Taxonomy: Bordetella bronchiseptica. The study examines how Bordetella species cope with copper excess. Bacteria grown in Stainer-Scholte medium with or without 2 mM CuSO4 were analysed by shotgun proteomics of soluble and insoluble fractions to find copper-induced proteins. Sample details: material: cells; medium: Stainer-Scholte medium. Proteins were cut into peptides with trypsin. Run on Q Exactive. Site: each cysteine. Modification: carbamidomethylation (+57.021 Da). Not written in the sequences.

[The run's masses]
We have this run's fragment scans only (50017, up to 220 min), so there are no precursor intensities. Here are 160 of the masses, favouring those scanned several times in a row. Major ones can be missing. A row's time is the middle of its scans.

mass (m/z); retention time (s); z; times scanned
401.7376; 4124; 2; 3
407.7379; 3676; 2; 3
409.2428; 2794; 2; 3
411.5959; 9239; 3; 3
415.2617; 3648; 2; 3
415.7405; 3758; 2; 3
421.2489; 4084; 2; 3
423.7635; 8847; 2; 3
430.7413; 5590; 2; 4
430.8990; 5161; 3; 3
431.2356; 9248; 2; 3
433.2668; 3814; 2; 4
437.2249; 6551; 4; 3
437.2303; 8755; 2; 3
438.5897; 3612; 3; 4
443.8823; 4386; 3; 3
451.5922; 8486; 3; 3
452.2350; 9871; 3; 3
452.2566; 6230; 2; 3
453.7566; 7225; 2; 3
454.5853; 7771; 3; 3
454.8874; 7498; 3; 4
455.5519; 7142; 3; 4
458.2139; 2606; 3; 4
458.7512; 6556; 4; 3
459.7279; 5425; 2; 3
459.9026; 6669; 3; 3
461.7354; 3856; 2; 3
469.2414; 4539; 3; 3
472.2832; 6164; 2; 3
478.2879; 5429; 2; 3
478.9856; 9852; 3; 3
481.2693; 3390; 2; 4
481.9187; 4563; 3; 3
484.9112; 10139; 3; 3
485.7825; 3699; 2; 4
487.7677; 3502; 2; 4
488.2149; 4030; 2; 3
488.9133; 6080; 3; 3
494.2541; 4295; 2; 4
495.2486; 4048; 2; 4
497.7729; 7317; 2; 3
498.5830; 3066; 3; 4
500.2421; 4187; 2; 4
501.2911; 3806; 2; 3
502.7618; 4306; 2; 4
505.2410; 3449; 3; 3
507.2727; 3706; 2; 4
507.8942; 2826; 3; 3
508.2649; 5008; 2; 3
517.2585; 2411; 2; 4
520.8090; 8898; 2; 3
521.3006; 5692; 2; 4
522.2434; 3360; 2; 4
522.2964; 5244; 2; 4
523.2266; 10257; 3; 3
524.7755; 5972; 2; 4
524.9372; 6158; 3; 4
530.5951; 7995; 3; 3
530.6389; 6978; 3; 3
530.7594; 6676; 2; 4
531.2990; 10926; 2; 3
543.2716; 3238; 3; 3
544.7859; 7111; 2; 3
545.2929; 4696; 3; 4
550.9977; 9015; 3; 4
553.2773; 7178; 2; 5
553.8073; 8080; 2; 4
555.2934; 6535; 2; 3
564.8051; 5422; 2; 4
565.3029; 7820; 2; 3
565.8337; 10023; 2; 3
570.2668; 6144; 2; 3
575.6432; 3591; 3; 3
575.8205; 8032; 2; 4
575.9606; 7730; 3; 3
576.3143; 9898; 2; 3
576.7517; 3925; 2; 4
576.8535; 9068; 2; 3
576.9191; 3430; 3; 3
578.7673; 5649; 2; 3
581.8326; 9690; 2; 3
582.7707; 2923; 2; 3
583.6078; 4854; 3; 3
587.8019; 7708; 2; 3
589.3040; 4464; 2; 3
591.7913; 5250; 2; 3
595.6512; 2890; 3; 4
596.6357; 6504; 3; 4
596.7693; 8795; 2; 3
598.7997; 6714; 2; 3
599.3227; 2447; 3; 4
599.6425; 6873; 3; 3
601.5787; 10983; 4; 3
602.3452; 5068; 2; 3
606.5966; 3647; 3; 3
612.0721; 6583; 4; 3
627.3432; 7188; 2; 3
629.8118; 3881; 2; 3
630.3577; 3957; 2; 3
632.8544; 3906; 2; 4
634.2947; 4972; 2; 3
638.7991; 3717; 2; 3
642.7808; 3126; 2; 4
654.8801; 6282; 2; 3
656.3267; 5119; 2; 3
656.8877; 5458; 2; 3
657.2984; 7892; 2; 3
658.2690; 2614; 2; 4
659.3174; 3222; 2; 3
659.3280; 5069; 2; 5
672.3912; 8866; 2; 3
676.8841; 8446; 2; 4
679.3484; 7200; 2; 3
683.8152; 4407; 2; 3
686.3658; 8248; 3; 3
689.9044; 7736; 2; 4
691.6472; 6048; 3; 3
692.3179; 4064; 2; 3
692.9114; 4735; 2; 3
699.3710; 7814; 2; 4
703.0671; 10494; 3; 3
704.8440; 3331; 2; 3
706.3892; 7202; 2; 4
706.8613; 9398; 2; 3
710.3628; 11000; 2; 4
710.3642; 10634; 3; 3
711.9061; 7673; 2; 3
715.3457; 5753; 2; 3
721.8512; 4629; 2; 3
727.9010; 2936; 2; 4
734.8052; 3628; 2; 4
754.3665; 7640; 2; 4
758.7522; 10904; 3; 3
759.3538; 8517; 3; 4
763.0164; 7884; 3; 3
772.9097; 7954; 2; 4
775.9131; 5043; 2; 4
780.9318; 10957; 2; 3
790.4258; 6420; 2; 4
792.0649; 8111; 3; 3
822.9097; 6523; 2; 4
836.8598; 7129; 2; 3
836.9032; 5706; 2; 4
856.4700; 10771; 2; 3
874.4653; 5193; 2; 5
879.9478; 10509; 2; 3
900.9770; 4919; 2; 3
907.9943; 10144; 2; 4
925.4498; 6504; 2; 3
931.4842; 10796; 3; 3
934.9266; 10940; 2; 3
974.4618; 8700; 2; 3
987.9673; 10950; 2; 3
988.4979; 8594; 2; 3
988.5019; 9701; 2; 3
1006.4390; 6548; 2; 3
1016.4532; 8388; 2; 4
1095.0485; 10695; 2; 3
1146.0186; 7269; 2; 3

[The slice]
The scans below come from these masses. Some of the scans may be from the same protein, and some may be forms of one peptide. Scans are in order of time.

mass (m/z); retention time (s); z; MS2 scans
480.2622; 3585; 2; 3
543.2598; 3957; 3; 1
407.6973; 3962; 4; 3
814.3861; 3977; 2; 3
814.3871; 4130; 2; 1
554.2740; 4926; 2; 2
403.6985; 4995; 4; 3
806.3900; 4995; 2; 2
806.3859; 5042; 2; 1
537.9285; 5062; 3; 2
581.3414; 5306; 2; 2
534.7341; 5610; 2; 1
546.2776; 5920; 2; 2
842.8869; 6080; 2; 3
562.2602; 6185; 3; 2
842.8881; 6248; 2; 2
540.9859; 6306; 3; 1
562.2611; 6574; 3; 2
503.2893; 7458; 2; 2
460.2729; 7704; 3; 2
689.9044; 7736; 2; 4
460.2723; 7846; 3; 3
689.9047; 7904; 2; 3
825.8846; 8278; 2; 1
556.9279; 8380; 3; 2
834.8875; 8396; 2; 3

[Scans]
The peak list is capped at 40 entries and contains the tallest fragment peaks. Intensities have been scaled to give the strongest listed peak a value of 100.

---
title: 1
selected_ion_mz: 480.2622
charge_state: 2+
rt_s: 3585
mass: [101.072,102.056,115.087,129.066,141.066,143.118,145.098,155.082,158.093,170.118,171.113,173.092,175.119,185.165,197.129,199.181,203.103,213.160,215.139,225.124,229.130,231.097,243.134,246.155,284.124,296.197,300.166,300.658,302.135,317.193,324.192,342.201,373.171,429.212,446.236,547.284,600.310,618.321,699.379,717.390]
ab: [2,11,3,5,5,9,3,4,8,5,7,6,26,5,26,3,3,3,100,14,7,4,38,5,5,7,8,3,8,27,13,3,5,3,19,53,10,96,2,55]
What it could be: {"ELVATEAAR": 0.99}
Source protein: Small ribosomal subunit protein uS2 (rpsB, Q7WJ94)
Fragment matches: 102.056 -> a1+, 143.118 -> VA-CO internal, 145.098 -> AT-CO internal, 155.082 -> AT-H2O internal, 158.093 -> y1-NH3+, 171.113 -> VA internal, 173.092 -> AT internal, 175.119 -> y1+, 185.165 -> LV-CO internal, 203.103 -> TE-CO internal, 213.160 -> LV internal, 215.139 -> a2+, 225.124 -> b2-H2O+, 229.130 -> y2-NH3+, 231.097 -> TE internal, 243.134 -> b2+, 246.155 -> y2+, 284.124 -> ATE-H2O internal, 300.166 -> y3-NH3+, 300.658 -> y6-H2O++, 302.135 -> ATE internal, 317.193 -> y3+, 324.192 -> b3-H2O+, 342.201 -> b3+, 373.171 -> ATEA internal, 429.212 -> y4-NH3+, 446.236 -> y4+, 547.284 -> y5+, 600.310 -> y6-H2O+, 618.321 -> y6+, 699.379 -> y7-H2O+, 717.390 -> y7+

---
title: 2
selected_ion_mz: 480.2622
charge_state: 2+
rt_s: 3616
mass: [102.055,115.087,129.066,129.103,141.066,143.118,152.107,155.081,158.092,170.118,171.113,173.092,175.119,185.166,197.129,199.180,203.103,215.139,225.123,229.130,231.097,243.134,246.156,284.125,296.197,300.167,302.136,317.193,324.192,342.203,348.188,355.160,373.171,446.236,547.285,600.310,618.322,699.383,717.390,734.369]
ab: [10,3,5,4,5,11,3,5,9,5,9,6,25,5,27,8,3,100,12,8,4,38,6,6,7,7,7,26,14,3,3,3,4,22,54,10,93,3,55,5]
Same precursor as scan 1. Shared peaks include scan 1's b3+, y1+, y2+, y3+, y4+, y5+, y6+ and y7+.
What it could be: {"ELVATEAAR": 0.99}
Source protein: Small ribosomal subunit protein uS2 (rpsB, Q7WJ94)
Fragment matches: 102.055 -> a1+, 143.118 -> VA-CO internal, 155.081 -> AT-H2O internal, 158.092 -> y1-NH3+, 171.113 -> VA internal, 173.092 -> AT internal, 175.119 -> y1+, 203.103 -> TE-CO internal, 215.139 -> a2+, 225.123 -> b2-H2O+, 229.130 -> y2-NH3+, 231.097 -> TE internal, 243.134 -> b2+, 246.156 -> y2+, 284.125 -> ATE-H2O internal, 300.167 -> y3-NH3+, 302.136 -> ATE internal, 317.193 -> y3+, 324.192 -> b3-H2O+, 342.203 -> b3+, 373.171 -> ATEA internal, 446.236 -> y4+, 547.285 -> y5+, 600.310 -> y6-H2O+, 618.322 -> y6+, 699.383 -> y7-H2O+, 717.390 -> y7+

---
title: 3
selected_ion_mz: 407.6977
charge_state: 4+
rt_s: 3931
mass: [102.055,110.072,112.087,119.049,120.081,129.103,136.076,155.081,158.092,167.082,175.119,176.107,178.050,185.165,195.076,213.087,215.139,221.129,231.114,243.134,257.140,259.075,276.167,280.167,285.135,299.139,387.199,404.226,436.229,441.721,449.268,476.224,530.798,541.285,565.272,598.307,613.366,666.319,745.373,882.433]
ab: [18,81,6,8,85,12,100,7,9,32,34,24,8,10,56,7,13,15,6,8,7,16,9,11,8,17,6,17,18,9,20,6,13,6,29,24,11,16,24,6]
What it could be: {"EM(ox)LEAGVHFGHQTR": 0.99}
Source protein: Small ribosomal subunit protein uS2 (rpsB, Q7WJ94)
Fragment matches: 102.055 -> a1+, 110.072 -> imm H, 112.087 -> imm R-NH3, 120.081 -> imm F, 158.092 -> y1-NH3+, 175.119 -> y1+, 213.087 -> b2-CH4SO+, 215.139 -> LE-CO internal, 243.134 -> LE internal, 257.140 -> HF-CO internal, 259.075 -> b2-H2O+, 276.167 -> y2+, 285.135 -> HF internal, 387.199 -> y3-NH3+, 404.226 -> y3+, 441.721 -> y7++, 541.285 -> y4+, 598.307 -> y5+, 745.373 -> y6+, 882.433 -> y7+

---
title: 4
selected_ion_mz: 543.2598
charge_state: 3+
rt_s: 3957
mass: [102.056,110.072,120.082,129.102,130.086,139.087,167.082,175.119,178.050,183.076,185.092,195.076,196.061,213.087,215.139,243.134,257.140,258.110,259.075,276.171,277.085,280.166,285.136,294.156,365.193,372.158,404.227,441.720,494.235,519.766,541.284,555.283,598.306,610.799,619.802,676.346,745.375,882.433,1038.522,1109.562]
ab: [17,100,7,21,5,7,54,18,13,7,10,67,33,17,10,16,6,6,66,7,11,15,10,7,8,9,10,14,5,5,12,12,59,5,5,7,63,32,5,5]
Same neutral mass as scan 3, in a different charge state and at about the same time. Shared peaks include scan 3's y1+, y3+, y4+, y5+, y6+, y7+ and y7++.
What it could be: {"EM(ox)LEAGVHFGHQTR": 0.99}
Source protein: Small ribosomal subunit protein uS2 (rpsB, Q7WJ94)
Fragment matches: 102.056 -> a1+, 110.072 -> imm H, 120.082 -> imm F, 175.119 -> y1+, 213.087 -> b2-CH4SO+, 215.139 -> LE-CO internal, 243.134 -> LE internal, 257.140 -> HF-CO internal, 258.110 -> EAG internal, 259.075 -> b2-H2O+, 277.085 -> b2+, 285.136 -> HF internal, 294.156 -> GVH internal, 365.193 -> AGVH internal, 372.158 -> b3-H2O+, 404.227 -> y3+, 441.720 -> y7++, 519.766 -> y9++, 541.284 -> y4+, 555.283 -> y10++, 598.306 -> y5+, 610.799 -> y11-H2O++, 619.802 -> y11++, 676.346 -> y12++, 745.375 -> y6+, 882.433 -> y7+, 1038.522 -> y9+, 1109.562 -> y10+

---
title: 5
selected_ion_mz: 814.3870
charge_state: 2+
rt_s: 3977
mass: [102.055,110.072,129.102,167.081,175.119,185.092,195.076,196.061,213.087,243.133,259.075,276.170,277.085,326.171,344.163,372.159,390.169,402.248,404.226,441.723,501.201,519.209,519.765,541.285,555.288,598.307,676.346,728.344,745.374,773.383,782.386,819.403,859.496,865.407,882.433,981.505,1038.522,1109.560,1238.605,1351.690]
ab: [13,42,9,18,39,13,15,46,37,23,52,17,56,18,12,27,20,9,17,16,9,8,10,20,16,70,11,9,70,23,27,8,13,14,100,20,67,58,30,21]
Same neutral mass as scan 4, at another charge and at about the same time. Recurring here: that scan's y6+, y7+, y7++, y9+, y9++, y10+, y10++ and y12++.
What it could be: {"EM(ox)LEAGVHFGHQTR": 0.99}
Source protein: Small ribosomal subunit protein uS2 (rpsB, Q7WJ94)
Fragment matches: 102.055 -> a1+, 110.072 -> imm H, 175.119 -> y1+, 213.087 -> b2-CH4SO+, 243.133 -> LE internal, 259.075 -> b2-H2O+, 276.170 -> y2+, 277.085 -> b2+, 326.171 -> b3-CH4SO+, 372.159 -> b3-H2O+, 390.169 -> b3+, 404.226 -> y3+, 441.723 -> y7++, 501.201 -> b4-H2O+, 519.209 -> b4+, 519.765 -> y9++, 541.285 -> y4+, 555.288 -> y10++, 598.307 -> y5+, 676.346 -> y12++, 728.344 -> y6-NH3+, 745.374 -> y6+, 782.386 -> precursor-CH4SO++, 819.403 -> b8-CH4SO+, 865.407 -> y7-NH3+, 882.433 -> y7+, 981.505 -> y8+, 1038.522 -> y9+, 1109.560 -> y10+, 1238.605 -> y11+, 1351.690 -> y12+

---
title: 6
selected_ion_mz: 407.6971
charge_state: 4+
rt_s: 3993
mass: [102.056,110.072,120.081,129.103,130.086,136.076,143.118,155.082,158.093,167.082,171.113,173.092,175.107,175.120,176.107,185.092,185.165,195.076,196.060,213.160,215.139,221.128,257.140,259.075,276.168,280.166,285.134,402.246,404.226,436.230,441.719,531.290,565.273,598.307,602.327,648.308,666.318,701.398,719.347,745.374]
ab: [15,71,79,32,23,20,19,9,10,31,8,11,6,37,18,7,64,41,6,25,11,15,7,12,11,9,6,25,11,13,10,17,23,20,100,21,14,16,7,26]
The same neutral mass as scan 5, in a different charge state and at about the same time. Shared peaks include scan 5's y1+, y2+, y3+, y5+, y6+ and y7++.
What it could be: {"EM(ox)LEAGVHFGHQTR": 0.90}
Source protein: Small ribosomal subunit protein uS2 (rpsB, Q7WJ94)
Fragment matches: 102.056 -> a1+, 110.072 -> imm H, 120.081 -> imm F, 158.093 -> y1-NH3+, 175.120 -> y1+, 259.075 -> b2-H2O+, 276.168 -> y2+, 404.226 -> y3+, 441.719 -> y7++, 598.307 -> y5+, 745.374 -> y6+

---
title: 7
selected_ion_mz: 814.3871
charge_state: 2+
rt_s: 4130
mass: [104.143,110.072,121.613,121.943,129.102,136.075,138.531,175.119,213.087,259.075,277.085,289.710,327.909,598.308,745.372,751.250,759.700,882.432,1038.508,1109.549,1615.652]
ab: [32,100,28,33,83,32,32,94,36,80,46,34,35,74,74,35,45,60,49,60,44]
Same precursor as scan 5, but 3 min later. Shared peaks include scan 5's b2+, y1+, y5+, y6+, y7+, y9+ and y10+.
What it could be: {"EM(ox)LEAGVHFGHQTR": 0.99}
Source protein: Small ribosomal subunit protein uS2 (rpsB, Q7WJ94)
Fragment matches: 110.072 -> imm H, 175.119 -> y1+, 213.087 -> b2-CH4SO+, 259.075 -> b2-H2O+, 277.085 -> b2+, 598.308 -> y5+, 745.372 -> y6+, 882.432 -> y7+, 1038.508 -> y9+, 1109.549 -> y10+

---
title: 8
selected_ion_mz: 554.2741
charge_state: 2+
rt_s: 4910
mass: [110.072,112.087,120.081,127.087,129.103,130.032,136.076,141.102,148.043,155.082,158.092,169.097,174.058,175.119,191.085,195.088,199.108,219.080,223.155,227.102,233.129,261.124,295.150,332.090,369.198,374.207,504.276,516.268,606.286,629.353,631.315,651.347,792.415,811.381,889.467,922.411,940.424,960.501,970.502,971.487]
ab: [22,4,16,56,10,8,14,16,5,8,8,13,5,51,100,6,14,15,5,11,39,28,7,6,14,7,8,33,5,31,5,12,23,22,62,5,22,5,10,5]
What it could be: {"M(ox)APYIFGHR": 0.99}
Source protein: Small ribosomal subunit protein uS2 (rpsB, Q7WJ94)
Fragment matches: 110.072 -> imm H, 112.087 -> imm R-NH3, 120.081 -> imm F, 136.076 -> imm Y, 141.102 -> AP-CO internal, 155.082 -> b2-CH4SO+, 158.092 -> y1-NH3+, 169.097 -> AP internal, 175.119 -> y1+, 191.085 -> a2+, 195.088 -> GH internal, 219.080 -> b2+, 233.129 -> PY-CO internal, 261.124 -> PY internal, 295.150 -> y2-NH3+, 369.198 -> y3+, 374.207 -> PYI internal, 516.268 -> y4+, 629.353 -> y5+, 792.415 -> y6+, 889.467 -> y7+, 960.501 -> y8+

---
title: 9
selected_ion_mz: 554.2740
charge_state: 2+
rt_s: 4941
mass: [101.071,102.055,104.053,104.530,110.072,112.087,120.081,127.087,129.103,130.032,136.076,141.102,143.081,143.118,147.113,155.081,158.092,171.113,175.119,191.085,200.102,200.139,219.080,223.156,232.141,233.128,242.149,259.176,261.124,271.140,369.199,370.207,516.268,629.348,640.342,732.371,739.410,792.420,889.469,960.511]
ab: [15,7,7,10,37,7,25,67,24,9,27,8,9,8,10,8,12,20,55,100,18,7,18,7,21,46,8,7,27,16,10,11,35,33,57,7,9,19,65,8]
Same precursor as scan 8. Shared peaks include scan 8's b2+, y1+, y3+, y4+, y5+, y6+, y7+ and y8+.
What it could be: {"M(ox)APYIFGHR": 0.99}
Source protein: Small ribosomal subunit protein uS2 (rpsB, Q7WJ94)
Fragment matches: 104.053 -> imm M, 110.072 -> imm H, 112.087 -> imm R-NH3, 120.081 -> imm F, 136.076 -> imm Y, 155.081 -> b2-CH4SO+, 158.092 -> y1-NH3+, 175.119 -> y1+, 191.085 -> a2+, 219.080 -> b2+, 233.128 -> PY-CO internal, 261.124 -> PY internal, 369.199 -> y3+, 516.268 -> y4+, 629.348 -> y5+, 732.371 -> b7-CH4SO+, 792.420 -> y6+, 889.469 -> y7+, 960.511 -> y8+
Apparently also in the isolation window: VAAQVPPVDGR/2 at m/z 554.81, with 171.113 -> b2+, 232.141 -> y2+, 242.149 -> b3+, 370.207 -> b4+, 640.342 -> y6+, 739.410 -> y7+

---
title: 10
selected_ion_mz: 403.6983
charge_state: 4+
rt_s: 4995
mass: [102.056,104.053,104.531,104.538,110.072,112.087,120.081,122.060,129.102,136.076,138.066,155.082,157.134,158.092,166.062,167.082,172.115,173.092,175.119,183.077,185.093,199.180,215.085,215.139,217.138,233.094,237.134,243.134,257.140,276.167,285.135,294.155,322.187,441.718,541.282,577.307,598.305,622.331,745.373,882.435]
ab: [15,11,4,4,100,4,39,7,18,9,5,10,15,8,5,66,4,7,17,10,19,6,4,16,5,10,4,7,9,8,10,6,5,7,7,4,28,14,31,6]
Against scan 4, the neutral mass is about 15.99 Da lighter. Shared peaks include scan 4's y1+, y4+, y5+, y6+, y7+ and y7++.
What it could be: {"EMLEAGVHFGHQTR": 0.90}
Source protein: Small ribosomal subunit protein uS2 (rpsB, Q7WJ94)
Fragment matches: 102.056 -> a1+, 104.053 -> imm M, 110.072 -> imm H, 112.087 -> imm R-NH3, 120.081 -> imm F, 158.092 -> y1-NH3+, 175.119 -> y1+, 215.139 -> LE-CO internal, 233.094 -> a2+, 237.134 -> VH internal, 243.134 -> LE internal, 257.140 -> HF-CO internal, 276.167 -> y2+, 285.135 -> HF internal, 294.155 -> GVH internal, 441.718 -> y7++, 541.282 -> y4+, 598.305 -> y5+, 745.373 -> y6+, 882.435 -> y7+

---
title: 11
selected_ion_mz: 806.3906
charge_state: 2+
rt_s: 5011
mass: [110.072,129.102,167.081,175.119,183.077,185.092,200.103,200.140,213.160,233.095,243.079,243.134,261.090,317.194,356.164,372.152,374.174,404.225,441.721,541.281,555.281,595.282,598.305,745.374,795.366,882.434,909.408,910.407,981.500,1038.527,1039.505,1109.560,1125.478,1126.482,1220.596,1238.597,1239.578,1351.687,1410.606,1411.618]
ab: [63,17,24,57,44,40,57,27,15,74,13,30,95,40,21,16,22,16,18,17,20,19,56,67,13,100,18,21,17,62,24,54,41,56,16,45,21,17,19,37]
The same neutral mass as scan 10, at another charge and at about the same time. The peaks in common include scan 10's y1+, y4+, y5+, y6+, y7+ and y7++.
What it could be: {"EMLEAGVHFGHQTR": 0.99}
Source protein: Small ribosomal subunit protein uS2 (rpsB, Q7WJ94)
Fragment matches: 110.072 -> imm H, 175.119 -> y1+, 233.095 -> a2+, 243.079 -> b2-H2O+, 243.134 -> LE internal, 261.090 -> b2+, 356.164 -> b3-H2O+, 374.174 -> b3+, 404.225 -> y3+, 441.721 -> y7++, 541.281 -> y4+, 555.281 -> y10++, 598.305 -> y5+, 745.374 -> y6+, 882.434 -> y7+, 981.500 -> y8+, 1038.527 -> y9+, 1109.560 -> y10+, 1220.596 -> y11-H2O+, 1238.597 -> y11+, 1351.687 -> y12+
Apparently also in the isolation window: AQGDLSENAEYDAAR/2 at m/z 805.36, with 200.103 -> b2+, 317.194 -> y3+, 372.152 -> b4+, 595.282 -> y5+, 795.366 -> y7+, 909.408 -> y8+, 1125.478 -> y10+, 1410.606 -> y13+

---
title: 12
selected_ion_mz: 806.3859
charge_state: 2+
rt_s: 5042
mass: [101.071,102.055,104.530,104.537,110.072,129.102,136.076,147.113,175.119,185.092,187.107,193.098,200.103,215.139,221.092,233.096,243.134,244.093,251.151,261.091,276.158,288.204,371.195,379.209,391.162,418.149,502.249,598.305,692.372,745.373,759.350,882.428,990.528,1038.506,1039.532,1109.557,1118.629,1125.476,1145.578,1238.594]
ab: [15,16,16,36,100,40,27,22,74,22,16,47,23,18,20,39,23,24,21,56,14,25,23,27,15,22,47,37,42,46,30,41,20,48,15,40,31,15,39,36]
Same neutral mass as scan 10, at another charge. The peaks in common include that scan's y1+, y5+, y6+ and y7+.
What it could be: {"EMLEAGVHFGHQTR": 0.99}
Source protein: Small ribosomal subunit protein uS2 (rpsB, Q7WJ94)
Fragment matches: 101.071 -> imm Q, 102.055 -> a1+, 110.072 -> imm H, 175.119 -> y1+, 215.139 -> LE-CO internal, 233.096 -> a2+, 243.134 -> LE internal, 261.091 -> b2+, 371.195 -> LEAG internal, 598.305 -> y5+, 745.373 -> y6+, 882.428 -> y7+, 1038.506 -> y9+, 1109.557 -> y10+, 1238.594 -> y11+

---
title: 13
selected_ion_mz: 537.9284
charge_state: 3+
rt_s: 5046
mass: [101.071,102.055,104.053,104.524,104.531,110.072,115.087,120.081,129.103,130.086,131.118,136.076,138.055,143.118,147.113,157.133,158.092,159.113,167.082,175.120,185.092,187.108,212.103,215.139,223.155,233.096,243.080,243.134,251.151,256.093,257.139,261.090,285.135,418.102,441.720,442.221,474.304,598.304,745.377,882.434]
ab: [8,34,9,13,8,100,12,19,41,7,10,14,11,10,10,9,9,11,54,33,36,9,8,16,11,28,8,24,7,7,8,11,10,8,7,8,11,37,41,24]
The same neutral mass as scan 10, at another charge. Shared peaks include scan 10's y1+, y5+, y6+, y7+ and y7++.
What it could be: {"EMLEAGVHFGHQTR": 0.90}
Source protein: Small ribosomal subunit protein uS2 (rpsB, Q7WJ94)
Fragment matches: 101.071 -> imm Q, 102.055 -> a1+, 104.053 -> imm M, 110.072 -> imm H, 120.081 -> imm F, 158.092 -> y1-NH3+, 175.120 -> y1+, 215.139 -> LE-CO internal, 233.096 -> a2+, 243.080 -> b2-H2O+, 243.134 -> LE internal, 257.139 -> HF-CO internal, 261.090 -> b2+, 285.135 -> HF internal, 441.720 -> y7++, 442.221 -> y7++ M+1, 598.304 -> y5+, 745.377 -> y6+, 882.434 -> y7+

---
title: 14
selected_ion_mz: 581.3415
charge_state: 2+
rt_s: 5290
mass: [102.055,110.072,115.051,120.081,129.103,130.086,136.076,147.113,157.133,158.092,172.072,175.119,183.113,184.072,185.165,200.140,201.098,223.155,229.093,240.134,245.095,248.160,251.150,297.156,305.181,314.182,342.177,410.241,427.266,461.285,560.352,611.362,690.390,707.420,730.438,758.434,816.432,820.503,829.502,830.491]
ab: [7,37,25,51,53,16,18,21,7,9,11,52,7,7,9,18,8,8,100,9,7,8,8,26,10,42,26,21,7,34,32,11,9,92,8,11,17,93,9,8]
What it could be: {"GGNILFVGTKR": 0.99}
Source protein: Small ribosomal subunit protein uS2 (rpsB, Q7WJ94)
Fragment matches: 115.051 -> b2+, 120.081 -> imm F, 158.092 -> y1-NH3+, 172.072 -> GN internal, 175.119 -> y1+, 201.098 -> a3+, 229.093 -> b3+, 314.182 -> a4+, 342.177 -> b4+, 461.285 -> y4+, 560.352 -> y5+, 690.390 -> y6-NH3+, 707.420 -> y6+, 820.503 -> y7+

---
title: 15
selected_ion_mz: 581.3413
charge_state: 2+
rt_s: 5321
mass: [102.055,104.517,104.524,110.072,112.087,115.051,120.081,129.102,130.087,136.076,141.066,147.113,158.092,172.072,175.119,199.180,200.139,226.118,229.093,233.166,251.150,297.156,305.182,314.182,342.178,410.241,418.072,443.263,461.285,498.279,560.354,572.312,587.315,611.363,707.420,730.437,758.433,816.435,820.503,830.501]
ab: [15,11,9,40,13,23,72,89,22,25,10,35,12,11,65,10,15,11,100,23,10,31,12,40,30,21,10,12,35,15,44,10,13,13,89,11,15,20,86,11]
Same precursor as scan 14. Recurring here: that scan's b2+, b3+, b4+, y1+, y4+, y5+, y6+ and y7+.
What it could be: {"GGNILFVGTKR": 0.99}
Source protein: Small ribosomal subunit protein uS2 (rpsB, Q7WJ94)
Fragment matches: 112.087 -> imm R-NH3, 115.051 -> b2+, 120.081 -> imm F, 158.092 -> y1-NH3+, 172.072 -> GN internal, 175.119 -> y1+, 229.093 -> b3+, 314.182 -> a4+, 342.178 -> b4+, 461.285 -> y4+, 560.354 -> y5+, 707.420 -> y6+, 820.503 -> y7+

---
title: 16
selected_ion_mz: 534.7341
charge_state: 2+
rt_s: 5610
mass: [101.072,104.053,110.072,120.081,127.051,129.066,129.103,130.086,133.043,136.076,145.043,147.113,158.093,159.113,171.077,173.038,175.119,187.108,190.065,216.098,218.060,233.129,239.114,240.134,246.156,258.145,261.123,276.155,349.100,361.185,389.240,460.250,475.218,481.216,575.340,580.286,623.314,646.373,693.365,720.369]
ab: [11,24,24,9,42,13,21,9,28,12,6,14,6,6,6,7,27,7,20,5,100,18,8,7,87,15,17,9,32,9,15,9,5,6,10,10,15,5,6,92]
What it could be: {"CGMPYVDAR": 0.99}
Source protein: Small ribosomal subunit protein uS2 (rpsB, Q7WJ94)
Fragment matches: 104.053 -> imm M, 133.043 -> a1+, 136.076 -> imm Y, 158.093 -> y1-NH3+, 175.119 -> y1+, 190.065 -> a2+, 218.060 -> b2+, 233.129 -> PY-CO internal, 246.156 -> y2+, 261.123 -> PY internal, 349.100 -> b3+, 361.185 -> y3+, 460.250 -> y4+, 475.218 -> PYVD internal, 623.314 -> y5+, 720.369 -> y6+

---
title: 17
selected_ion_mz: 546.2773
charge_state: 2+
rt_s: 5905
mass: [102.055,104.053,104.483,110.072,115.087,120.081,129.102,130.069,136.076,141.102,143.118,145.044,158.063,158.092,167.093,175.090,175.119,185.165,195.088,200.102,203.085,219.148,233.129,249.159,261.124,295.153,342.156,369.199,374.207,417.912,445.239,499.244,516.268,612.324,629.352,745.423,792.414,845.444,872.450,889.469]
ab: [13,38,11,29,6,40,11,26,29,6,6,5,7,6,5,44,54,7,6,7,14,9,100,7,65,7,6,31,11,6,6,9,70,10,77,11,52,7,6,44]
Against scan 9, this peptide measures about 15.99 Da lighter. Shared peaks include scan 9's y1+, y3+, y4+, y5+, y6+ and y7+. Shifted by that mass: that scan's b2+ to 203.085.
What it could be: {"MAPYIFGHR": 0.99}
Source protein: Small ribosomal subunit protein uS2 (rpsB, Q7WJ94)
Fragment matches: 104.053 -> imm M, 110.072 -> imm H, 120.081 -> imm F, 136.076 -> imm Y, 158.092 -> y1-NH3+, 167.093 -> GH-CO internal, 175.090 -> a2+, 175.119 -> y1+, 195.088 -> GH internal, 203.085 -> b2+, 233.129 -> PY-CO internal, 261.124 -> PY internal, 295.153 -> y2-NH3+, 342.156 -> FGH internal, 369.199 -> y3+, 374.207 -> PYI internal, 445.239 -> y7++, 499.244 -> y4-NH3+, 516.268 -> y4+, 612.324 -> y5-NH3+, 629.352 -> y5+, 792.414 -> y6+, 872.450 -> y7-NH3+, 889.469 -> y7+

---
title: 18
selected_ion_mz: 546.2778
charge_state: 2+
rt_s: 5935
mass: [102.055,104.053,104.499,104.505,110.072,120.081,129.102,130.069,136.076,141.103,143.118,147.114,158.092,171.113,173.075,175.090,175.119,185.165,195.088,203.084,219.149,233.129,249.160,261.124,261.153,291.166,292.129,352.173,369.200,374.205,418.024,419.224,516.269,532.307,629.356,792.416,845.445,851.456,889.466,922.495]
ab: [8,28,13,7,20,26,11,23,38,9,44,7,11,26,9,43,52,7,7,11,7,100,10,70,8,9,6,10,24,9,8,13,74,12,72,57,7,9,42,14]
The same precursor as scan 17. Recurring here: scan 17's b2+, y1+, y3+, y4+, y5+, y6+ and y7+.
What it could be: {"MAPYIFGHR": 0.99}
Source protein: Small ribosomal subunit protein uS2 (rpsB, Q7WJ94)
Fragment matches: 104.053 -> imm M, 110.072 -> imm H, 120.081 -> imm F, 136.076 -> imm Y, 158.092 -> y1-NH3+, 175.090 -> a2+, 175.119 -> y1+, 195.088 -> GH internal, 203.084 -> b2+, 233.129 -> PY-CO internal, 261.124 -> PY internal, 352.173 -> y3-NH3+, 369.200 -> y3+, 374.205 -> PYI internal, 516.269 -> y4+, 629.356 -> y5+, 792.416 -> y6+, 889.466 -> y7+

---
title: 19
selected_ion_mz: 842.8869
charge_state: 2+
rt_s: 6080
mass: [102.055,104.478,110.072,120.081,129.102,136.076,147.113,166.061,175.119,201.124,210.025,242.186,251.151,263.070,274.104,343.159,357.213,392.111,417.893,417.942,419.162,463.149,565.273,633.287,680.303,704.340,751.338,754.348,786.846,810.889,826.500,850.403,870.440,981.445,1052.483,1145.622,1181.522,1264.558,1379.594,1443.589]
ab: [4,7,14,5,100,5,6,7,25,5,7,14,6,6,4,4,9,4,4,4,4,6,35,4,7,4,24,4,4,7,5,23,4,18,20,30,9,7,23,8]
What it could be: {"LKDM(ox)EAMVADGGFER": 0.99}
Source protein: Small ribosomal subunit protein uS2 (rpsB, Q7WJ94)
Fragment matches: 102.055 -> imm E, 120.081 -> imm F, 175.119 -> y1+, 242.186 -> b2+, 263.070 -> DM(ox) internal, 343.159 -> VADG internal, 357.213 -> b3+, 392.111 -> DM(ox)E internal, 463.149 -> DM(ox)EA internal, 565.273 -> y5+, 633.287 -> b5+, 680.303 -> y6+, 751.338 -> y7+, 810.889 -> precursor-CH4SO++, 850.403 -> y8+, 870.440 -> b8-CH4SO+, 981.445 -> y9+, 1052.483 -> y10+, 1181.522 -> y11+, 1264.558 -> y12-CH4SO+, 1379.594 -> y13-CH4SO+, 1443.589 -> y13+

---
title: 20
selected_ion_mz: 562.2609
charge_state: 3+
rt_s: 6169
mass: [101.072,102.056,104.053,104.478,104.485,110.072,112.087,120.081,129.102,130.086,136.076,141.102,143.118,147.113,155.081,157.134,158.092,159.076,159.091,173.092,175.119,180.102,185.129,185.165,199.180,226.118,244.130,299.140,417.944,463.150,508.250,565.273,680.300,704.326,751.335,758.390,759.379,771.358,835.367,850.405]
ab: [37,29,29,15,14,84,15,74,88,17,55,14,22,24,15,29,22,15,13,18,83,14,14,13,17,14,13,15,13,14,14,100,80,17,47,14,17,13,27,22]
The same neutral mass as scan 19, at another charge. The peaks in common include that scan's y1+, y5+, y6+, y7+ and y8+.
What it could be: {"LKDM(ox)EAMVADGGFER": 0.95}
Source protein: Small ribosomal subunit protein uS2 (rpsB, Q7WJ94)
Fragment matches: 102.056 -> imm E, 104.053 -> imm M, 112.087 -> imm R-NH3, 120.081 -> imm F, 158.092 -> y1-NH3+, 175.119 -> y1+, 226.118 -> y3++, 244.130 -> KD internal, 463.150 -> DM(ox)EA internal, 508.250 -> y4+, 565.273 -> y5+, 680.300 -> y6+, 704.326 -> b6+, 751.335 -> y7+, 835.367 -> b7+, 850.405 -> y8+

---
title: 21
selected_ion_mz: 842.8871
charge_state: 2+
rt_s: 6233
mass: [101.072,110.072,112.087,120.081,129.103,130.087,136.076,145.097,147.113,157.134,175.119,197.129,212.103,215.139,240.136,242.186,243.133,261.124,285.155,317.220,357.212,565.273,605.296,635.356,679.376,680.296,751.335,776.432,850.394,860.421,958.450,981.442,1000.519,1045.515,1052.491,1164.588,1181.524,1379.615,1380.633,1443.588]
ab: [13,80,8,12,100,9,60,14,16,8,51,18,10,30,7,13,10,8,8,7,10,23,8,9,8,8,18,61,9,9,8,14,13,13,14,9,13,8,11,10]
Same precursor as scan 19, but 3 min later. The peaks in common include scan 19's y5+, y6+, y7+, y8+, y9+, y10+, y11+ and y13+.
What it could be: {"LKDM(ox)EAMVADGGFER": 0.99}
Source protein: Small ribosomal subunit protein uS2 (rpsB, Q7WJ94)
Fragment matches: 112.087 -> imm R-NH3, 120.081 -> imm F, 175.119 -> y1+, 242.186 -> b2+, 357.212 -> b3+, 565.273 -> y5+, 680.296 -> y6+, 751.335 -> y7+, 850.394 -> y8+, 981.442 -> y9+, 1052.491 -> y10+, 1181.524 -> y11+, 1443.588 -> y13+

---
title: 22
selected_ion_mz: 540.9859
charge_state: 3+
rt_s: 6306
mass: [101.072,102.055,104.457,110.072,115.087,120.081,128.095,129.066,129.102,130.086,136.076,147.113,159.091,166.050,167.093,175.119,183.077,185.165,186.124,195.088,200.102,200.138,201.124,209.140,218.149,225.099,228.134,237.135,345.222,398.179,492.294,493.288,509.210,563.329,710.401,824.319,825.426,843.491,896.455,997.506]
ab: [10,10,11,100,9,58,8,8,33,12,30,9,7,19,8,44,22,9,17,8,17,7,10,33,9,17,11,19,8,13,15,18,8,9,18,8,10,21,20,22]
What it could be: {"NKIHIINLEQTVAK": 0.60}
Source protein: Small ribosomal subunit protein uS2 (rpsB, Q7WJ94), if the peptide is right
Fragment matches: 101.072 -> imm Q, 102.055 -> imm E, 110.072 -> imm H, 129.102 -> y1-H2O+, 130.086 -> y1-NH3+, 147.113 -> y1+, 200.138 -> y2-H2O+, 201.124 -> y2-NH3+, 218.149 -> y2+, 493.288 -> b4+

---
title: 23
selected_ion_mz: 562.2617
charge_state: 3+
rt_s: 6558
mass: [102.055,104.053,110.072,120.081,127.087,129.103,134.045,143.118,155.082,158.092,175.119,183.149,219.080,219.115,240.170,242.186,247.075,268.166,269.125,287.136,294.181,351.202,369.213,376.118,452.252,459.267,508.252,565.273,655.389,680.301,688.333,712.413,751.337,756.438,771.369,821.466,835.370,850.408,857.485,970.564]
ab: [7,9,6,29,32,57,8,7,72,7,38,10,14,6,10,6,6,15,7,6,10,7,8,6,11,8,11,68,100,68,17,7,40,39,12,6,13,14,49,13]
Same precursor as scan 20, but 6 min later. A modification may sit on another residue here, which would move the fragments between the two sites. Shared peaks include scan 20's b7+, y1+, y4+, y5+, y6+, y7+ and y8+.
What it could be: {"LKDMEAM(ox)VADGGFER": 0.95}
Source protein: Small ribosomal subunit protein uS2 (rpsB, Q7WJ94)
Fragment matches: 102.055 -> imm E, 104.053 -> imm M, 120.081 -> imm F, 158.092 -> y1-NH3+, 175.119 -> y1+, 242.186 -> b2+, 287.136 -> y2-NH3+, 376.118 -> DME internal, 508.252 -> y4+, 565.273 -> y5+, 680.301 -> y6+, 688.333 -> b6+, 751.337 -> y7+, 771.369 -> b7-CH4SO+, 835.370 -> b7+, 850.408 -> y8+
Apparently also in the isolation window: GPLTTPVGGGIR/2 at m/z 562.83, with 155.082 -> b2+, 268.166 -> b3+, 369.213 -> b4+, 459.267 -> y5+, 655.389 -> y7+, 756.438 -> y8+, 857.485 -> y9+, 970.564 -> y10+

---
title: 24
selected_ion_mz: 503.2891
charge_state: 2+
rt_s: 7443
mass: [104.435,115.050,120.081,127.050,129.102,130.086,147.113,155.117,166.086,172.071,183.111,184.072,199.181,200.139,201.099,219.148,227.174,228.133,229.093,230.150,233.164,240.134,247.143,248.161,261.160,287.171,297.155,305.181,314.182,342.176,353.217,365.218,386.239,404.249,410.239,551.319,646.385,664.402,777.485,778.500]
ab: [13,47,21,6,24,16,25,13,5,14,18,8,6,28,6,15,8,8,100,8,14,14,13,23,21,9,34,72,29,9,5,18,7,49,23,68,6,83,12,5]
Compared with scan 15, the neutral mass is about 156.10 Da lighter. Shared peaks include that scan's b2+, b3+ and b4+. Shifted by that mass: that scan's y4+ to 305.181 (y3+ here), y5+ to 404.249 (y4+ here), y6+ to 551.319 (y5+ here), y7+ to 664.402 (y6+ here).
What it could be: {"GGNILFVGTK": 0.99}
Source protein: Small ribosomal subunit protein uS2 (rpsB, Q7WJ94)
Fragment matches: 115.050 -> b2+, 120.081 -> imm F, 129.102 -> y1-H2O+, 130.086 -> y1-NH3+, 147.113 -> y1+, 172.071 -> GN internal, 199.181 -> IL-CO internal, 200.139 -> NI-CO internal, 201.099 -> a3+, 219.148 -> FV-CO internal, 227.174 -> IL internal, 228.133 -> NI internal, 229.093 -> b3+, 230.150 -> y2-H2O+, 233.164 -> LF-CO internal, 247.143 -> FV internal, 248.161 -> y2+, 261.160 -> LF internal, 287.171 -> y3-H2O+, 305.181 -> y3+, 314.182 -> a4+, 342.176 -> b4+, 386.239 -> y4-H2O+, 404.249 -> y4+, 551.319 -> y5+, 664.402 -> y6+, 777.485 -> y7+

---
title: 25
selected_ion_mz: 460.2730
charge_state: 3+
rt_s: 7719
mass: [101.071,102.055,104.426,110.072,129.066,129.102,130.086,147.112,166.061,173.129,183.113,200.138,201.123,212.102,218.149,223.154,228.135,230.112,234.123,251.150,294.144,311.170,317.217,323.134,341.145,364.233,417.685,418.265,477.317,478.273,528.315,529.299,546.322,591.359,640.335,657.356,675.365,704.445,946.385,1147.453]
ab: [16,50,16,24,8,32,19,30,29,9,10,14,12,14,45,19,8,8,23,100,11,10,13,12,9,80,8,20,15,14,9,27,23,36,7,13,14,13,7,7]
What it could be: {"IHIINLEQTVAK": 0.99}
Source protein: Small ribosomal subunit protein uS2 (rpsB, Q7WJ94)
Fragment matches: 101.071 -> imm Q, 102.055 -> imm E, 110.072 -> imm H, 129.102 -> y1-H2O+, 130.086 -> y1-NH3+, 147.112 -> y1+, 200.138 -> y2-H2O+, 201.123 -> y2-NH3+, 212.102 -> QT-H2O internal, 218.149 -> y2+, 223.154 -> a2+, 228.135 -> IN internal, 230.112 -> QT internal, 251.150 -> b2+, 317.217 -> y3+, 364.233 -> b3+, 418.265 -> y4+, 477.317 -> b4+, 478.273 -> HIIN internal, 528.315 -> y5-H2O+, 529.299 -> y5-NH3+, 546.322 -> y5+, 591.359 -> b5+, 657.356 -> y6-H2O+, 675.365 -> y6+, 704.445 -> b6+

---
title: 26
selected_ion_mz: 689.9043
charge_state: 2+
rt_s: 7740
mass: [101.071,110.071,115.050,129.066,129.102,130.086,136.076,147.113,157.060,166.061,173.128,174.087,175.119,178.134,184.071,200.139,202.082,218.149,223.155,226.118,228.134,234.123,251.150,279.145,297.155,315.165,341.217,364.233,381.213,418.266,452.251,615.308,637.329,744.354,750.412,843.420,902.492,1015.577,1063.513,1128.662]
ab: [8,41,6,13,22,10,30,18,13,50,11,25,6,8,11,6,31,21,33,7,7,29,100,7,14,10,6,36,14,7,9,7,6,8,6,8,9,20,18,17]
Same neutral mass as scan 25, in a different charge state and at about the same time. The peaks in common include scan 25's b2+, b3+, y1+, y2+ and y4+.
What it could be: {"IHIINLEQTVAK": 0.99}
Source protein: Small ribosomal subunit protein uS2 (rpsB, Q7WJ94)
Fragment matches: 101.071 -> imm Q, 110.071 -> imm H, 129.102 -> y1-H2O+, 130.086 -> y1-NH3+, 147.113 -> y1+, 200.139 -> y2-H2O+, 218.149 -> y2+, 223.155 -> a2+, 228.134 -> IN internal, 251.150 -> b2+, 341.217 -> IIN internal, 364.233 -> b3+, 418.266 -> y4+, 902.492 -> y8+, 1015.577 -> y9+, 1128.662 -> y10+
Apparently also in the isolation window: NSIGYVEYAYAK/2 at m/z 689.34, with 202.082 -> b2+, 315.165 -> b3+, 381.213 -> y3+, 452.251 -> y4+, 615.308 -> y5+, 744.354 -> y6+, 843.420 -> y7+, 1063.513 -> y9+

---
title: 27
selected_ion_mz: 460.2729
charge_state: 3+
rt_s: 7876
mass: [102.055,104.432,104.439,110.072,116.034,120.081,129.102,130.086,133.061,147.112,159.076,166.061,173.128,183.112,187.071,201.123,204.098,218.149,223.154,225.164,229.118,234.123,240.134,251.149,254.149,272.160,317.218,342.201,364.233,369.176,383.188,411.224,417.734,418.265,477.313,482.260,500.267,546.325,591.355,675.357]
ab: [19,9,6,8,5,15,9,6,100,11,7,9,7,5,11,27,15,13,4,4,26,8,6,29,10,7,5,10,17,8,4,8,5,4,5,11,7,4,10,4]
The same precursor as scan 25, but 3 min later. Shared peaks include scan 25's b4+, b5+, y1+, y2+, y3+, y4+, y5+ and y6+.
What it could be: {"IHIINLEQTVAK": 0.99}
Source protein: Small ribosomal subunit protein uS2 (rpsB, Q7WJ94)
Fragment matches: 102.055 -> imm E, 110.072 -> imm H, 129.102 -> y1-H2O+, 130.086 -> y1-NH3+, 147.112 -> y1+, 201.123 -> y2-NH3+, 218.149 -> y2+, 223.154 -> a2+, 251.149 -> b2+, 254.149 -> TVA-H2O internal, 272.160 -> TVA internal, 317.218 -> y3+, 364.233 -> b3+, 418.265 -> y4+, 477.313 -> b4+, 546.325 -> y5+, 591.355 -> b5+, 675.357 -> y6+

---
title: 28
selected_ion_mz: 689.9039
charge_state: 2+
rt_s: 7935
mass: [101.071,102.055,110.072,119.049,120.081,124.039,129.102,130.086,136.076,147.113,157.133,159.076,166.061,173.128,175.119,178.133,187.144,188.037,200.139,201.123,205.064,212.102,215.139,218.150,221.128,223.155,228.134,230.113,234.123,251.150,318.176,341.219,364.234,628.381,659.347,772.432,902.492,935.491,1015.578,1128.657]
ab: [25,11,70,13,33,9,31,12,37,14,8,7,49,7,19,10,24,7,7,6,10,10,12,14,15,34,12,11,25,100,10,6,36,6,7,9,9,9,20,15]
The same precursor as scan 26, but 3 min later. Shared peaks include scan 26's b2+, b3+, y1+, y2+, y8+, y9+ and y10+.
What it could be: {"IHIINLEQTVAK": 0.90}
Source protein: Small ribosomal subunit protein uS2 (rpsB, Q7WJ94)
Fragment matches: 101.071 -> imm Q, 102.055 -> imm E, 110.072 -> imm H, 129.102 -> y1-H2O+, 130.086 -> y1-NH3+, 147.113 -> y1+, 200.139 -> y2-H2O+, 201.123 -> y2-NH3+, 212.102 -> QT-H2O internal, 218.150 -> y2+, 223.155 -> a2+, 228.134 -> IN internal, 230.113 -> QT internal, 251.150 -> b2+, 341.219 -> IIN internal, 364.234 -> b3+, 902.492 -> y8+, 1015.578 -> y9+, 1128.657 -> y10+

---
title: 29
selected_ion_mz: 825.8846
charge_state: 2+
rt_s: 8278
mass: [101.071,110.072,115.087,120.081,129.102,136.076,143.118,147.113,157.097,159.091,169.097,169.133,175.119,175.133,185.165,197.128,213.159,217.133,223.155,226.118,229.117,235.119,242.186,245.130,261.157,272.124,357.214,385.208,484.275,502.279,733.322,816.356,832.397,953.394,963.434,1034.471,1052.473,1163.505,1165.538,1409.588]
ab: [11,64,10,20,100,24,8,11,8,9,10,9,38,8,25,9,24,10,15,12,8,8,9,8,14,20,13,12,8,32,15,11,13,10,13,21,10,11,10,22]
Compared with scan 19, this peptide measures about 34.00 Da lighter. Recurring here: scan 19's b2+, b3+ and y1+. Shifted by that mass: that scan's y13+ to 1409.588.
What it could be: {"LKDMEAMVAD(-h2o)GGFER": 0.70, "LKDMEAMVADGGFE(-h2o)R": 0.15}
The site of the modification is ambiguous.
Source protein: Small ribosomal subunit protein uS2 (rpsB, Q7WJ94)
Fragment matches for the first candidate: 120.081 -> imm F, 175.119 -> y1+, 242.186 -> b2+, 357.214 -> b3+, 733.322 -> y7+, 832.397 -> y8+, 963.434 -> y9+, 1034.471 -> y10+, 1163.505 -> y11+, 1409.588 -> y13+

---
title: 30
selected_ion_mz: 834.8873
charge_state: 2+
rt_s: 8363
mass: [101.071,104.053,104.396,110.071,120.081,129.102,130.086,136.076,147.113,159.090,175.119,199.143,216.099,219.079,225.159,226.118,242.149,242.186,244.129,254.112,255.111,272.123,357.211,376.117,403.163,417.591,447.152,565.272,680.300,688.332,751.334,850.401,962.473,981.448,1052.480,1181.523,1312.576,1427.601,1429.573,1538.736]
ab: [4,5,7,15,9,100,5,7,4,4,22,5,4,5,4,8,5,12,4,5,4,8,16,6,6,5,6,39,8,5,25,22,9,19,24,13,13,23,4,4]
Compared with scan 19, the neutral mass is about 16.00 Da lighter. The peaks in common include that scan's y1+, y5+, y6+, y7+, y8+, y9+, y10+ and y11+. Shifted by that mass: scan 19's y13+ to 1427.601.
What it could be: {"LKDMEAMVADGGFER": 0.99}
Source protein: Small ribosomal subunit protein uS2 (rpsB, Q7WJ94)
Fragment matches: 104.053 -> imm M, 120.081 -> imm F, 175.119 -> y1+, 225.159 -> b2-NH3+, 242.186 -> b2+, 244.129 -> KD internal, 357.211 -> b3+, 376.117 -> DME internal, 447.152 -> DMEA internal, 565.272 -> y5+, 680.300 -> y6+, 688.332 -> b6+, 751.334 -> y7+, 850.401 -> y8+, 981.448 -> y9+, 1052.480 -> y10+, 1181.523 -> y11+, 1312.576 -> y12+, 1427.601 -> y13+

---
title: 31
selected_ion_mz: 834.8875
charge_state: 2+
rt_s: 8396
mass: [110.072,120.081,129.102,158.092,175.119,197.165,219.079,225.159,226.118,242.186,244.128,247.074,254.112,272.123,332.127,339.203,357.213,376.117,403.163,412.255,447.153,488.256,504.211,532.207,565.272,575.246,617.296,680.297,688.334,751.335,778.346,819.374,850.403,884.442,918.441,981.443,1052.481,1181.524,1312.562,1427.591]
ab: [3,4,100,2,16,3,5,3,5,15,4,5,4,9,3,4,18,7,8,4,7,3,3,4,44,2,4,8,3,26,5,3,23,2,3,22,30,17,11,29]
The same precursor as scan 30. Shared peaks include scan 30's y6+, y7+, y8+, y9+, y10+, y11+, y12+ and y13+.
What it could be: {"LKDMEAMVADGGFER": 0.99}
Source protein: Small ribosomal subunit protein uS2 (rpsB, Q7WJ94)
Fragment matches: 120.081 -> imm F, 158.092 -> y1-NH3+, 175.119 -> y1+, 219.079 -> DM-CO internal, 225.159 -> b2-NH3+, 242.186 -> b2+, 244.128 -> KD internal, 247.074 -> DM internal, 332.127 -> MEA internal, 339.203 -> b3-H2O+, 357.213 -> b3+, 376.117 -> DME internal, 447.153 -> DMEA internal, 488.256 -> b4+, 504.211 -> KDME internal, 565.272 -> y5+, 617.296 -> b5+, 680.297 -> y6+, 688.334 -> b6+, 751.335 -> y7+, 778.346 -> y14++, 819.374 -> b7+, 850.403 -> y8+, 918.441 -> b8+, 981.443 -> y9+, 1052.481 -> y10+, 1181.524 -> y11+, 1312.562 -> y12+, 1427.591 -> y13+

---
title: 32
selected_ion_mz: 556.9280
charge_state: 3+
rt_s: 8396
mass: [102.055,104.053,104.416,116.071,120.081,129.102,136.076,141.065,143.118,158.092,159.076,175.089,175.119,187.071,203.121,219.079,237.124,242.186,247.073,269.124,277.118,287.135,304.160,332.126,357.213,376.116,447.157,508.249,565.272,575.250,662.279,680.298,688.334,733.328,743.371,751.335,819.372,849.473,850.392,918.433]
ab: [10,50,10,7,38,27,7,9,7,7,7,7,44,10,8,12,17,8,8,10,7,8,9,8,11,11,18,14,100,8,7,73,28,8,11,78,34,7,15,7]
Same neutral mass as scan 31, in a different charge state and at about the same time. Recurring here: scan 31's b3+, b6+, b7+, b8+, y1+, y5+, y6+ and y7+.
What it could be: {"LKDMEAMVADGGFER": 0.99}
Source protein: Small ribosomal subunit protein uS2 (rpsB, Q7WJ94)
Fragment matches: 102.055 -> imm E, 104.053 -> imm M, 120.081 -> imm F, 158.092 -> y1-NH3+, 159.076 -> AD-CO internal, 175.119 -> y1+, 187.071 -> AD internal, 219.079 -> DM-CO internal, 242.186 -> b2+, 247.073 -> DM internal, 277.118 -> FE internal, 287.135 -> y2-NH3+, 304.160 -> y2+, 332.126 -> MEA internal, 357.213 -> b3+, 376.116 -> DME internal, 447.157 -> DMEA internal, 508.249 -> y4+, 565.272 -> y5+, 680.298 -> y6+, 688.334 -> b6+, 733.328 -> y7-H2O+, 751.335 -> y7+, 819.372 -> b7+, 918.433 -> b8+

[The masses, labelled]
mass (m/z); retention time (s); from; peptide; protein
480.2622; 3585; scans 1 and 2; ELVATEAAR; rpsB
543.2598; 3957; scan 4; EM(ox)LEAGVHFGHQTR; rpsB
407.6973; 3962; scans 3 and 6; EM(ox)LEAGVHFGHQTR; rpsB
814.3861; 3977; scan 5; EM(ox)LEAGVHFGHQTR; rpsB
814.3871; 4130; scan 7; EM(ox)LEAGVHFGHQTR; rpsB
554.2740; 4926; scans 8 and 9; M(ox)APYIFGHR; rpsB
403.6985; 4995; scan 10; EMLEAGVHFGHQTR; rpsB
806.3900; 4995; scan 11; EMLEAGVHFGHQTR; rpsB
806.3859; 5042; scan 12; EMLEAGVHFGHQTR; rpsB
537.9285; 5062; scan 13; EMLEAGVHFGHQTR; rpsB
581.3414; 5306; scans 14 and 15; GGNILFVGTKR; rpsB
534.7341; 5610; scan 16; CGMPYVDAR; rpsB
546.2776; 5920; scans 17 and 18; MAPYIFGHR; rpsB
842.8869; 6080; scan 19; LKDM(ox)EAMVADGGFER; rpsB
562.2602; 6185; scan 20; LKDM(ox)EAMVADGGFER; rpsB
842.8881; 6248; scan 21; LKDM(ox)EAMVADGGFER; rpsB
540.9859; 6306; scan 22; NKIHIINLEQTVAK (uncertain); rpsB, if the peptide is right
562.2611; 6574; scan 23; LKDMEAM(ox)VADGGFER; rpsB
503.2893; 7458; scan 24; GGNILFVGTK; rpsB
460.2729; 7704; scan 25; IHIINLEQTVAK; rpsB
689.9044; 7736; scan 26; IHIINLEQTVAK; rpsB
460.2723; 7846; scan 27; IHIINLEQTVAK; rpsB
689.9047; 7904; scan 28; IHIINLEQTVAK; rpsB
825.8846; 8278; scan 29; LKDMEAMVAD(-h2o)GGFER (site uncertain); rpsB
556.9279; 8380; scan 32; LKDMEAMVADGGFER; rpsB
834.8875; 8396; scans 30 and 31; LKDMEAMVADGGFER; rpsB

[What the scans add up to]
- Scans 1, 2, 3, 4, 5, 6, 7, 8, 9, 10, 11, 12, 13, 14, 15, 16, 17, 18, 19, 20, 21, 23, 24, 25, 26, 27, 28, 29, 30, 31 and 32: 8 peptides of Small ribosomal subunit protein uS2 (rpsB, Q7WJ94). These scans cover residues 6-19, 25-33, 36-47, 62-72, 76-93 and 112-126 of its 249 residues. Scan 22 may belong here too.